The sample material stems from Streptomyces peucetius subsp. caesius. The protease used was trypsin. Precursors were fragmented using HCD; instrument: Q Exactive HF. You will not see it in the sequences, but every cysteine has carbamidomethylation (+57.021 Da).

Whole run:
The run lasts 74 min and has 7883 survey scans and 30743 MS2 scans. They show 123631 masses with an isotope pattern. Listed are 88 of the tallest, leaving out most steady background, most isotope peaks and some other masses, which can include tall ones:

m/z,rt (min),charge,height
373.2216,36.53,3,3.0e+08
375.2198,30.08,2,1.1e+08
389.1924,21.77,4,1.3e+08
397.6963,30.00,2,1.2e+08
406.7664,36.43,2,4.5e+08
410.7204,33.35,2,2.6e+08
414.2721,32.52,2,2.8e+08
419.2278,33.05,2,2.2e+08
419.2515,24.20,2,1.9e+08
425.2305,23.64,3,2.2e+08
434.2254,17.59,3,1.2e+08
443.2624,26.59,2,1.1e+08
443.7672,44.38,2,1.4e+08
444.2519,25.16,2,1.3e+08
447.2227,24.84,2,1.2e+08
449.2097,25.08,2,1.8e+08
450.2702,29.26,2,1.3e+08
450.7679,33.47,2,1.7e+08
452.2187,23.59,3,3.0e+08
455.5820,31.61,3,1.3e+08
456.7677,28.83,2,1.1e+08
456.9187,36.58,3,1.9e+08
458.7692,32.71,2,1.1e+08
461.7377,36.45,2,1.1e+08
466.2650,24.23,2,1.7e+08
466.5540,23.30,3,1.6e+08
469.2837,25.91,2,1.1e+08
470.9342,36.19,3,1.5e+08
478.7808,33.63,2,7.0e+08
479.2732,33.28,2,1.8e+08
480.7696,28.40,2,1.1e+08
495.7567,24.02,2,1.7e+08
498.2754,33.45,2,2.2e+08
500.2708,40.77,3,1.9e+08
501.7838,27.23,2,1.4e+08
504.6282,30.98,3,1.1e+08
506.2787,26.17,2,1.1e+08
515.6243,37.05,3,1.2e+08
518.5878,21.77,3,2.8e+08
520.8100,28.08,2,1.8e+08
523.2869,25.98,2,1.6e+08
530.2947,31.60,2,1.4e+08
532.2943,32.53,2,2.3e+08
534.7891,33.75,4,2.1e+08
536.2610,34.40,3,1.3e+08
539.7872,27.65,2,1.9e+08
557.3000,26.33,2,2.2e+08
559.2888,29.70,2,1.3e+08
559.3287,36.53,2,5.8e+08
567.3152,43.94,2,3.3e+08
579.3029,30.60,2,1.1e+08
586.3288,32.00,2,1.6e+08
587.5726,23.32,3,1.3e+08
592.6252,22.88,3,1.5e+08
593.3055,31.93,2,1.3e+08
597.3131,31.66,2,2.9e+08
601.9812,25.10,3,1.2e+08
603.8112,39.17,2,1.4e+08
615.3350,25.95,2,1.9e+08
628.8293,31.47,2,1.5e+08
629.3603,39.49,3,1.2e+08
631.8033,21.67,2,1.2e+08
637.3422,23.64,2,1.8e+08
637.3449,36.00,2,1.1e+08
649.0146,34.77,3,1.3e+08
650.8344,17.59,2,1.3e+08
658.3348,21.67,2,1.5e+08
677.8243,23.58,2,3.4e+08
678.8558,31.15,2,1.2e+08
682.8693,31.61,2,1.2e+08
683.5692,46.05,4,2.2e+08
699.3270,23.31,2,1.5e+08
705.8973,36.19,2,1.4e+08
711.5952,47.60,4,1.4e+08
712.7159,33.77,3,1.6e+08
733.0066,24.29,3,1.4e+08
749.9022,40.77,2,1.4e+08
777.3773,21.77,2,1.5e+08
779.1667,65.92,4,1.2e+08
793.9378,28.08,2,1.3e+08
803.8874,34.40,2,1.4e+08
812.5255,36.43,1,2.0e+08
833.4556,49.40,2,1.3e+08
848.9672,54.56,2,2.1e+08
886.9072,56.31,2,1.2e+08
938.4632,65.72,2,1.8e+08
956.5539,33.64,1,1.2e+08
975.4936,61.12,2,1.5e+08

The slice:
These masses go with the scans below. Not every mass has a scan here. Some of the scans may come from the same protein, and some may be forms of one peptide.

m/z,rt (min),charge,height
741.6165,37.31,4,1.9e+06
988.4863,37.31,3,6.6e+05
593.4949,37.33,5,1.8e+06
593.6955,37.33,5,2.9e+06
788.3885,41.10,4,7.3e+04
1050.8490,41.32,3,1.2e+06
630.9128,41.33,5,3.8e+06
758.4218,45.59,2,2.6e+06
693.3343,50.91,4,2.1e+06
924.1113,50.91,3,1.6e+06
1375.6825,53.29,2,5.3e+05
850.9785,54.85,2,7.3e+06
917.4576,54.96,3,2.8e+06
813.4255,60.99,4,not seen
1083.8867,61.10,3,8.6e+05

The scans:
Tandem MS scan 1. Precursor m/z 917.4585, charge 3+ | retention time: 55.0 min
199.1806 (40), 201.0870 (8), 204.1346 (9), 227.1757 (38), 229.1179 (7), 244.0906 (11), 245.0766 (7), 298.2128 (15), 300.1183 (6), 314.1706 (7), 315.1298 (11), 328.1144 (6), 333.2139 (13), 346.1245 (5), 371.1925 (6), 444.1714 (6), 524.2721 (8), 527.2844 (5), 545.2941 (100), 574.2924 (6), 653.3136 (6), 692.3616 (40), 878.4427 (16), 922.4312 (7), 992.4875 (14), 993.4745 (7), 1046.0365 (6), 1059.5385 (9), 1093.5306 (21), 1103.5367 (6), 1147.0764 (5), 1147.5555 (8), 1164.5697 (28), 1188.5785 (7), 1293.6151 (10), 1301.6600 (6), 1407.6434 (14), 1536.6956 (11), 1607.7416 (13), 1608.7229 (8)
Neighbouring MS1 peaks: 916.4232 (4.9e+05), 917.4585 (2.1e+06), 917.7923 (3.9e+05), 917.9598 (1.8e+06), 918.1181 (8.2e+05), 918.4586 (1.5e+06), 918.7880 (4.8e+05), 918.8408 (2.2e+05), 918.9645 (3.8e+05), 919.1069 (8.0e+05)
Matched peaks: 204.1346 -> y(2) | 1046.0365 -> y(20)(2+) | 1059.5385 -> y(10) | 1103.5367 -> y(21)(2+) | 1147.0764 -> y(22)(2+) | 1188.5785 -> y(11) | 1293.6151 -> b(25)-H2O(2+) | 1301.6600 -> y(12)
Interpretation: INETSDGGASYLQLLEPTREDSAVGK
How sure: good

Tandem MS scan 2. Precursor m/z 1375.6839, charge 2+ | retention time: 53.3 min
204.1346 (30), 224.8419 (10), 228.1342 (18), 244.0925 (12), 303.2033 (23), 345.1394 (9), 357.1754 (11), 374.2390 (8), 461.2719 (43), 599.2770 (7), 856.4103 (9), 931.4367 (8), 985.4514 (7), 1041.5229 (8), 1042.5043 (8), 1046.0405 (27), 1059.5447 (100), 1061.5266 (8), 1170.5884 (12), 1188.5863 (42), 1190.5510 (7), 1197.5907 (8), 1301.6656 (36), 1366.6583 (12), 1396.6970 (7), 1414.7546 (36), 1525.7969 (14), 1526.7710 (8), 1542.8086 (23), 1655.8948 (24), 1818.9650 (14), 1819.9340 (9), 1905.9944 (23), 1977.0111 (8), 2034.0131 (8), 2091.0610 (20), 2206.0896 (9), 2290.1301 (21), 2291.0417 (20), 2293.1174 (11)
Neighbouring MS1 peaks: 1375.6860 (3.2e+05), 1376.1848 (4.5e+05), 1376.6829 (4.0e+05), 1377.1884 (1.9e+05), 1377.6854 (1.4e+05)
The same neutral mass as scan 1, at another charge, but 2 min earlier. Shared peaks include that scan's y(2), y(10), y(11), y(12) and y(20)(2+).
Matched peaks: 204.1346 -> y(2) | 228.1342 -> b(2) | 244.0925 -> internal NE | 303.2033 -> y(3) | 345.1394 -> internal NET | 357.1754 -> b(3) | 374.2390 -> y(4) | 461.2719 -> y(5) | 599.2770 -> internal PTRED | 1041.5229 -> y(10)-H2O | 1042.5043 -> y(10)-NH3 | 1046.0405 -> y(20)(2+) | 1059.5447 -> y(10) | 1170.5884 -> y(11)-H2O | 1188.5863 -> y(11) | 1197.5907 -> y(23)(2+) | 1301.6656 -> y(12) | 1366.6583 -> prec-H2O(2+) | 1414.7546 -> y(13) | 1525.7969 -> y(14)-NH3 | 1542.8086 -> y(14) | 1655.8948 -> y(15) | 1818.9650 -> y(16) | 1905.9944 -> y(17) | 1977.0111 -> y(18) | 2091.0610 -> y(20) | 2206.0896 -> y(21) | 2293.1174 -> y(22)
Interpretation: INETSDGGASYLQLLEPTREDSAVGK
How sure: firm

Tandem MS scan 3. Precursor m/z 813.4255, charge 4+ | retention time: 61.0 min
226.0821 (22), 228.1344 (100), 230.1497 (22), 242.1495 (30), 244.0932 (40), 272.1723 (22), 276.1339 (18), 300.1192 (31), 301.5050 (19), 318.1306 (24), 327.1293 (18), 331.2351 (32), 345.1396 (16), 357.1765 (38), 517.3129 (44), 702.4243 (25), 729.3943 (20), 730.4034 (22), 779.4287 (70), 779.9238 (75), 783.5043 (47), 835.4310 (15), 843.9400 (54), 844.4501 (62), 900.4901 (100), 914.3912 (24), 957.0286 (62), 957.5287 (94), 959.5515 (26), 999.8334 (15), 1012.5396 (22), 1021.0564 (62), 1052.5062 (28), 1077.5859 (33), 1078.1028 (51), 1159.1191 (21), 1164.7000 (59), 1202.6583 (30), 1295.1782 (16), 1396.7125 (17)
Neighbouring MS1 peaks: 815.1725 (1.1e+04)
Matched peaks: 226.0821 -> internal NE-H2O | 228.1344 -> b(2) | 242.1495 -> internal LQ | 244.0932 -> internal NE | 300.1192 -> internal ETS-H2O | 318.1306 -> internal ETS | 327.1293 -> internal NET-H2O | 331.2351 -> y(3) | 345.1396 -> internal NET | 357.1765 -> b(3) | 517.3129 -> y(4) | 702.4243 -> y(6) | 779.4287 -> y(14)(2+) | 779.9238 -> y(14)(2+) isotope | 835.4310 -> y(15)-NH3(2+) | 843.9400 -> y(15)(2+) | 900.4901 -> y(16)(2+) | 914.3912 -> b(10)-H2O | 957.0286 -> y(17)(2+) | 957.5287 -> y(17)(2+) isotope | 959.5515 -> y(9) | 1012.5396 -> y(18)-NH3(2+) | 1021.0564 -> y(18)(2+) | 1077.5859 -> y(19)(2+) | 1159.1191 -> y(20)(2+) | 1202.6583 -> y(21)(2+) | 1295.1782 -> y(24)(2+)
Interpretation: INETSDGGASYLQLLEPTREDSAVGKWLAK picked at isotope +2
How sure: good

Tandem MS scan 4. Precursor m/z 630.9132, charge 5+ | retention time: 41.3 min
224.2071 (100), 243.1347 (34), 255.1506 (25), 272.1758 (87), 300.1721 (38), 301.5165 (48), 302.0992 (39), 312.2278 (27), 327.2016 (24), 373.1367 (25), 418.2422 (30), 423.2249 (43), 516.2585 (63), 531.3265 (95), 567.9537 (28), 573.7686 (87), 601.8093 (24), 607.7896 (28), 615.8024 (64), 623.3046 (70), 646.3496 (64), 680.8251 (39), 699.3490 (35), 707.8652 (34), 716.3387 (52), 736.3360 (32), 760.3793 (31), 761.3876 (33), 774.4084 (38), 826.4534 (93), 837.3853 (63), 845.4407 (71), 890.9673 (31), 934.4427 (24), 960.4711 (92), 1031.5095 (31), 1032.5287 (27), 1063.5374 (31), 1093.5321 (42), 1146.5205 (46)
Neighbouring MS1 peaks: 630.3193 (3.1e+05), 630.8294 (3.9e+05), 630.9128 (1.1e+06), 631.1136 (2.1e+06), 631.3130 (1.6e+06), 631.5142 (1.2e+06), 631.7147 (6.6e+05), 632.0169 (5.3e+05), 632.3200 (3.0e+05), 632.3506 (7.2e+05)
Matched peaks: 272.1758 -> a(2) | 300.1721 -> b(2) | 302.0992 -> internal N[+0.9840]GE | 373.1367 -> internal DADA | 418.2422 -> y(3) | 423.2249 -> y(7)(2+) | 516.2585 -> y(9)(2+) | 531.3265 -> y(4) | 573.7686 -> y(10)(2+) | 615.8024 -> b(11)(2+) | 623.3046 -> y(11)(2+) | 646.3496 -> y(5) | 680.8251 -> y(12)(2+) | 699.3490 -> b(13)-NH3(2+) | 707.8652 -> b(13)(2+) | 716.3387 -> y(13)(2+) | 774.4084 -> y(6) | 845.4407 -> y(7) | 960.4711 -> y(8) | 1031.5095 -> y(9) | 1093.5321 -> b(10) | 1146.5205 -> y(10)
Interpretation: WLAKN[+0.9840]GEGVHHIAFGTADVDADAQDIRDK
How sure: good

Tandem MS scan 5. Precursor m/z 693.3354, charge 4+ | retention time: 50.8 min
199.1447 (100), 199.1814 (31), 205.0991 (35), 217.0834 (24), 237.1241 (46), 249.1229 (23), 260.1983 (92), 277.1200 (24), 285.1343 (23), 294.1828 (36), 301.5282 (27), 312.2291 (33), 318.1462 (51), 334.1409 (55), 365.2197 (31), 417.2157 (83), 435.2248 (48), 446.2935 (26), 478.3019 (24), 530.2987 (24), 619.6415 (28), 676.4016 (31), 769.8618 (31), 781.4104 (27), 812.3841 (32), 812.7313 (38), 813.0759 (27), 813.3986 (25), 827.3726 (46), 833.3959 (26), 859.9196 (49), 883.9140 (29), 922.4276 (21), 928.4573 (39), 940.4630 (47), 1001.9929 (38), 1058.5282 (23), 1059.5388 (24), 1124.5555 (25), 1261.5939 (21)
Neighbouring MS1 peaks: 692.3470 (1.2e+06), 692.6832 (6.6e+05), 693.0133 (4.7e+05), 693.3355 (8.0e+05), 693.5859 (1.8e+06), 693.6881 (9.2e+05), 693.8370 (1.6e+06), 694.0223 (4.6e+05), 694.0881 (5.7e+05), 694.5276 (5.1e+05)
Matched peaks: 260.1983 -> y(2) | 318.1462 -> b(3)-H2O | 334.1409 -> internal GFE | 859.9196 -> y(15)(2+) | 928.4573 -> y(16)(2+) | 1001.9929 -> y(17)(2+)
Interpretation: ATYGFEVFHSEVNEEQGVREAMLK
How sure: tentative
Another precursor seems to contribute: VVLLDGGYHEVDSSELAFK (3+, m/z 693.36): 199.1447 -> b(2) | 294.1828 -> y(2) | 312.2291 -> b(3) | 365.2197 -> y(3) | 478.3019 -> y(4) | 781.4104 -> y(7) | 1124.5555 -> y(10)

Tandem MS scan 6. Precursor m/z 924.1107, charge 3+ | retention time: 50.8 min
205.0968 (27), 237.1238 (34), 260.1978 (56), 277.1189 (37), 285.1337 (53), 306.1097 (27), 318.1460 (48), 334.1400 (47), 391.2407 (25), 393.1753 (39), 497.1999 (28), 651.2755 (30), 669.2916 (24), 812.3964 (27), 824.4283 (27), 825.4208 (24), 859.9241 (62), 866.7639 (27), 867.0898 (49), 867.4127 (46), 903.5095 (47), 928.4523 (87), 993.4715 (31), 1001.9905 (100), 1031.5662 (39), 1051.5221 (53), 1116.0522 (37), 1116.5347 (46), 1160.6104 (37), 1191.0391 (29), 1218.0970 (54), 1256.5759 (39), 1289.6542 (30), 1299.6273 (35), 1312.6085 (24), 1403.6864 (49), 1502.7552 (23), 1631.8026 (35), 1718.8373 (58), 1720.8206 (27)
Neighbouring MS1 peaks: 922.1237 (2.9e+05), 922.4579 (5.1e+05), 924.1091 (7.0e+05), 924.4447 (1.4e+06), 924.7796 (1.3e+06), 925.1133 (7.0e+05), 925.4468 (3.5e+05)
Matched peaks: 205.0968 -> internal GF | 260.1978 -> y(2) | 277.1189 -> internal FE | 285.1337 -> internal FH | 318.1460 -> b(3)-H2O | 334.1400 -> internal GFE | 391.2407 -> y(3) | 393.1753 -> b(4) | 497.1999 -> internal YGFE | 651.2755 -> b(6)-H2O | 669.2916 -> b(6) | 812.3964 -> y(21)(3+) | 859.9241 -> y(15)(2+) | 903.5095 -> y(8) | 928.4523 -> y(16)(2+) | 993.4715 -> y(17)-NH3(2+) | 1001.9905 -> y(17)(2+) | 1031.5662 -> y(9) | 1051.5221 -> y(18)(2+) | 1116.0522 -> y(19)(2+) | 1160.6104 -> y(10) | 1218.0970 -> y(21)(2+) | 1289.6542 -> y(11) | 1299.6273 -> y(22)(2+) | 1312.6085 -> b(23)(2+) | 1403.6864 -> y(12) | 1502.7552 -> y(13) | 1631.8026 -> y(14) | 1718.8373 -> y(15)
Interpretation: ATYGFEVFHSEVNEEQGVREAMLK
How sure: firm

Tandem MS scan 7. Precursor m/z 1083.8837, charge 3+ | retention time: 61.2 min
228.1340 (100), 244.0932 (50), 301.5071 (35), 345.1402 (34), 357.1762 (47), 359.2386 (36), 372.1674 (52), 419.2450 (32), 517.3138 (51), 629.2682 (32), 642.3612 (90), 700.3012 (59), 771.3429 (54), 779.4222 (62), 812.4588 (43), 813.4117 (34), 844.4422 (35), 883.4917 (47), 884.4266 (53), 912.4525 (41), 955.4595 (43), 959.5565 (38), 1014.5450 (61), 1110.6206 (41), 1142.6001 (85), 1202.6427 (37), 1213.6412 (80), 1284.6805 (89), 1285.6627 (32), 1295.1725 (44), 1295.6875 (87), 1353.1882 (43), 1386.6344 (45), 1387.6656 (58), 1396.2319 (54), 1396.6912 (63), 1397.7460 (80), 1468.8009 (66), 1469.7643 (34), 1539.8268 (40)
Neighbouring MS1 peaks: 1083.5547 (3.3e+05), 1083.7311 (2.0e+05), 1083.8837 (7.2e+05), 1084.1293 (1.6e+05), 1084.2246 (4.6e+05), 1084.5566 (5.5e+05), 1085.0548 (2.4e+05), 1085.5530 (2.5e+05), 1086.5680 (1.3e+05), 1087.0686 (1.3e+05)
Matched peaks: 228.1340 -> b(2) | 345.1402 -> internal NET | 357.1762 -> b(3) | 517.3138 -> y(4) | 779.4222 -> y(14)(2+) | 959.5565 -> y(9) | 1295.6875 -> y(24)(2+) | 1353.1882 -> y(25)(2+) | 1396.6912 -> y(26)(2+) | 1539.8268 -> y(14)-H2O
Interpretation: INETSDGGASYLQ[+0.9840]LLEPTREDSAVGKWLAK
How sure: speculative
Next best: INETSDGGASYLQLLEPTREDSAVGKWLAK picked at isotope +1 - speculative

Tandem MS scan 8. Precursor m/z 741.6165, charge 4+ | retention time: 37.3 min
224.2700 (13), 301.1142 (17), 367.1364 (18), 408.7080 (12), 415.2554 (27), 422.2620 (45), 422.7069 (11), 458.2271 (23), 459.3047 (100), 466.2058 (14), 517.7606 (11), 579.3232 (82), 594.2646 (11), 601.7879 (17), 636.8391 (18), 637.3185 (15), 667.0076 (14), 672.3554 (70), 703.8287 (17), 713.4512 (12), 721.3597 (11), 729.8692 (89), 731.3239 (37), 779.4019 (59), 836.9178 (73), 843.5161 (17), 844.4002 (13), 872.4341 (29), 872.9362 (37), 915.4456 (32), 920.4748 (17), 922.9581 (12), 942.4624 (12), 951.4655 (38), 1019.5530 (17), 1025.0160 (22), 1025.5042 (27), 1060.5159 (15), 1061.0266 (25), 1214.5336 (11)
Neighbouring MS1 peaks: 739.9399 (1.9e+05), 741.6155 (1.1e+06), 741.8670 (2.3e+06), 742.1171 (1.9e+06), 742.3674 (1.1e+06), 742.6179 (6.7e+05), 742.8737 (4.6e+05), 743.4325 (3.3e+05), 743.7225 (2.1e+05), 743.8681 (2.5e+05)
Matched peaks: 301.1142 -> b(3) | 422.2620 -> y(7)(2+) | 422.7069 -> b(8)(2+) | 458.2271 -> b(9)(2+) | 459.3047 -> y(4) | 579.3232 -> y(10)(2+) | 594.2646 -> b(6) | 601.7879 -> b(12)-H2O(2+) | 636.8391 -> y(11)(2+) | 672.3554 -> y(12)(2+) | 703.8287 -> b(14)(2+) | 721.3597 -> y(13)-NH3(2+) | 729.8692 -> y(13)(2+) | 731.3239 -> b(7) | 779.4019 -> y(14)(2+) | 836.9178 -> y(15)(2+) | 843.5161 -> y(7) | 844.4002 -> b(8) | 872.4341 -> y(16)(2+) | 872.9362 -> y(16)(2+) isotope | 915.4456 -> b(9) | 922.9581 -> y(17)(2+) | 942.4624 -> y(18)-H2O(2+) | 951.4655 -> y(18)(2+) | 1060.5159 -> y(20)(2+) | 1061.0266 -> y(20)(2+) isotope
Interpretation: NGEGVHHIAFGTADVDADAQDIRDKGVR
How sure: firm

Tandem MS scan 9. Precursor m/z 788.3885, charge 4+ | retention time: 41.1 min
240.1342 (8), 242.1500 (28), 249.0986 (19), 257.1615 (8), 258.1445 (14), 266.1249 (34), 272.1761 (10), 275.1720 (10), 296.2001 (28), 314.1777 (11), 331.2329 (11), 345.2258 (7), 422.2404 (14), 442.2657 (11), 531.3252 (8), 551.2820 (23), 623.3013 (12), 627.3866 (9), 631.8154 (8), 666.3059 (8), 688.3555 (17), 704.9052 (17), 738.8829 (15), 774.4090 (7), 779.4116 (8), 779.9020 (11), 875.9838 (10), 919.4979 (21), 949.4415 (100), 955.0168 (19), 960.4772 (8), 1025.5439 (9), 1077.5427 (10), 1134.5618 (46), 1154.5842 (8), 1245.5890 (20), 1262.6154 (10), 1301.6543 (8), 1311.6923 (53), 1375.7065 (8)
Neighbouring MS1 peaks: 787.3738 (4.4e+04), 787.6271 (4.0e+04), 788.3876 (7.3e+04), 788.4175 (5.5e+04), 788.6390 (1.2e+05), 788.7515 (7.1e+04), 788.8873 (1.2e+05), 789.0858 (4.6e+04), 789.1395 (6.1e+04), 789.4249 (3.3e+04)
Same neutral mass as scan 4, at another charge and at about the same time. Shared peaks include scan 4's y(4), y(6), y(8) and y(11)(2+).
Matched peaks: 257.1615 -> y(4)-H2O(2+) | 272.1761 -> a(2) | 531.3252 -> y(4) | 623.3013 -> y(11)(2+) | 774.4090 -> y(6) | 960.4772 -> y(8) | 1245.5890 -> y(11)
Interpretation: WLAKN[+0.9840]GEGVHHIAFGTADVDADAQDIRDK
How sure: tentative

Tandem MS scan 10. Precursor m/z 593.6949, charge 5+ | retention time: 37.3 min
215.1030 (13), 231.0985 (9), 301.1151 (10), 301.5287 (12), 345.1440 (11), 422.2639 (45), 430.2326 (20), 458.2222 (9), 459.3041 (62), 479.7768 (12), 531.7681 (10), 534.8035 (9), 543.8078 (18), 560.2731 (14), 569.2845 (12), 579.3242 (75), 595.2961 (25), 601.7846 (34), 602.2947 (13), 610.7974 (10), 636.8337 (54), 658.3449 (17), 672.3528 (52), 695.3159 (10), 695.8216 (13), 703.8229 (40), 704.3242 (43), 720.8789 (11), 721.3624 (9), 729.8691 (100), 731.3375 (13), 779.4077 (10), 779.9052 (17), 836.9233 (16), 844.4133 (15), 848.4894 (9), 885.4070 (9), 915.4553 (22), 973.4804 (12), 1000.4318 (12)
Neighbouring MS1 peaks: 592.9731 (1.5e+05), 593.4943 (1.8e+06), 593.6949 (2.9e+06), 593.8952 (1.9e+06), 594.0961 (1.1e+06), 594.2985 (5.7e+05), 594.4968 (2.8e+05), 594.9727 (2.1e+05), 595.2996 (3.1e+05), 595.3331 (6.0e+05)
Matched peaks: 215.1030 -> internal DV | 301.1151 -> b(3) | 345.1440 -> internal GTAD | 422.2639 -> y(7)(2+) | 458.2222 -> b(9)(2+) | 459.3041 -> y(4) | 479.7768 -> y(8)(2+) | 531.7681 -> b(10)(2+) | 534.8035 -> y(9)-H2O(2+) | 543.8078 -> y(9)(2+) | 560.2731 -> b(11)(2+) | 579.3242 -> y(10)(2+) | 601.7846 -> b(12)-H2O(2+) | 610.7974 -> b(12)(2+) | 636.8337 -> y(11)(2+) | 672.3528 -> y(12)(2+) | 695.3159 -> b(14)-NH3(2+) | 695.8216 -> b(14)-NH3(2+) isotope | 703.8229 -> b(14)(2+) | 704.3242 -> b(14)(2+) isotope | 721.3624 -> y(13)-NH3(2+) | 729.8691 -> y(13)(2+) | 779.4077 -> y(14)(2+) | 779.9052 -> y(14)(2+) isotope | 836.9233 -> y(15)(2+) | 844.4133 -> b(8) | 915.4553 -> b(9)
Interpretation: NGEGVHHIAFGTADVDADAQDIRDKGVR picked at isotope +1
How sure: firm

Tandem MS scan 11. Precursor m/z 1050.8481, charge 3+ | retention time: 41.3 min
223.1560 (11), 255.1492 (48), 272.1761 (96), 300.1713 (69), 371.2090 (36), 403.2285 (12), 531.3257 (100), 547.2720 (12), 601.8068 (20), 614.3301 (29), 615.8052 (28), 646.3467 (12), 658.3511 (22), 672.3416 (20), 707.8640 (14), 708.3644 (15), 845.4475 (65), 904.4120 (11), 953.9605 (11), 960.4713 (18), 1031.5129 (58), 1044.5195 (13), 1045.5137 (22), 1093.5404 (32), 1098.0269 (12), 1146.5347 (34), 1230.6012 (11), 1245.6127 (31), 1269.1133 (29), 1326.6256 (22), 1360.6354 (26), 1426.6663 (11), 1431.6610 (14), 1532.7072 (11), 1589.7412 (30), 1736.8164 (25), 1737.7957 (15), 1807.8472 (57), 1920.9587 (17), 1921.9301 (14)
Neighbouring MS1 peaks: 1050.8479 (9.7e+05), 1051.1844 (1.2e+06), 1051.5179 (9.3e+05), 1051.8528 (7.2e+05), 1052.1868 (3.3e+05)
Same neutral mass as scan 4, in a different charge state and at about the same time. Shared peaks include scan 4's b(11)(2+), b(13)(2+), y(4), y(5), y(7), y(8), y(9) and y(10).
Matched peaks: 272.1761 -> a(2) | 300.1713 -> b(2) | 371.2090 -> b(3) | 531.3257 -> y(4) | 547.2720 -> b(10)(2+) | 614.3301 -> b(5) | 615.8052 -> b(11)(2+) | 646.3467 -> y(5) | 672.3416 -> b(12)(2+) | 707.8640 -> b(13)(2+) | 708.3644 -> b(13)(2+) isotope | 845.4475 -> y(7) | 904.4120 -> y(17)(2+) | 960.4713 -> y(8) | 1031.5129 -> y(9) | 1093.5404 -> b(10) | 1098.0269 -> y(20)(2+) | 1146.5347 -> y(10) | 1230.6012 -> b(11) | 1245.6127 -> y(11) | 1269.1133 -> y(24)(2+) | 1326.6256 -> y(25)(2+) | 1360.6354 -> y(12) | 1431.6610 -> y(13) | 1532.7072 -> y(14) | 1589.7412 -> y(15) | 1736.8164 -> y(16) | 1807.8472 -> y(17) | 1920.9587 -> y(18)
Interpretation: WLAKN[+0.9840]GEGVHHIAFGTADVDADAQDIRDK
How sure: firm

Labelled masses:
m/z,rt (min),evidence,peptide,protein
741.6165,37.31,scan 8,NGEGVHHIAFGTADVDADAQDIRDKGVR,mce
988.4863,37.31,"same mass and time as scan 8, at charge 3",NGEGVHHIAFGTADVDADAQDIRDKGVR,mce
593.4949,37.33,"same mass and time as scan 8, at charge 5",NGEGVHHIAFGTADVDADAQDIRDKGVR,mce
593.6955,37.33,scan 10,NGEGVHHIAFGTADVDADAQDIRDKGVR picked at isotope +1,mce
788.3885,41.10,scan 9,WLAKN[+0.9840]GEGVHHIAFGTADVDADAQDIRDK (uncertain),"mce, if the peptide is right"
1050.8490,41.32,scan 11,WLAKN[+0.9840]GEGVHHIAFGTADVDADAQDIRDK,mce
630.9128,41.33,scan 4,WLAKN[+0.9840]GEGVHHIAFGTADVDADAQDIRDK,mce
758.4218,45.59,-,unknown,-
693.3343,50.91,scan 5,ATYGFEVFHSEVNEEQGVREAMLK (uncertain),"mce, if the peptide is right"
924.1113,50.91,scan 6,ATYGFEVFHSEVNEEQGVREAMLK,mce
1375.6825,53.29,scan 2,INETSDGGASYLQLLEPTREDSAVGK,mce
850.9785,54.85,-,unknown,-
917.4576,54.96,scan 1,INETSDGGASYLQLLEPTREDSAVGK,mce
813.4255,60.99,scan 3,INETSDGGASYLQLLEPTREDSAVGKWLAK picked at isotope +2,mce
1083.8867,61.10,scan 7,INETSDGGASYLQ[+0.9840]LLEPTREDSAVGKWLAK (only a guess),"mce, if the peptide is right"

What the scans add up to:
- Scans 1, 2, 3, 4, 6, 8, 10 and 11: 5 peptides of Methylmalonyl-CoA epimerase (mce, A0ABY6IBQ7). These scans cover residues 24-105 of its 142 residues. Scans 5, 7 and 9 may belong here too.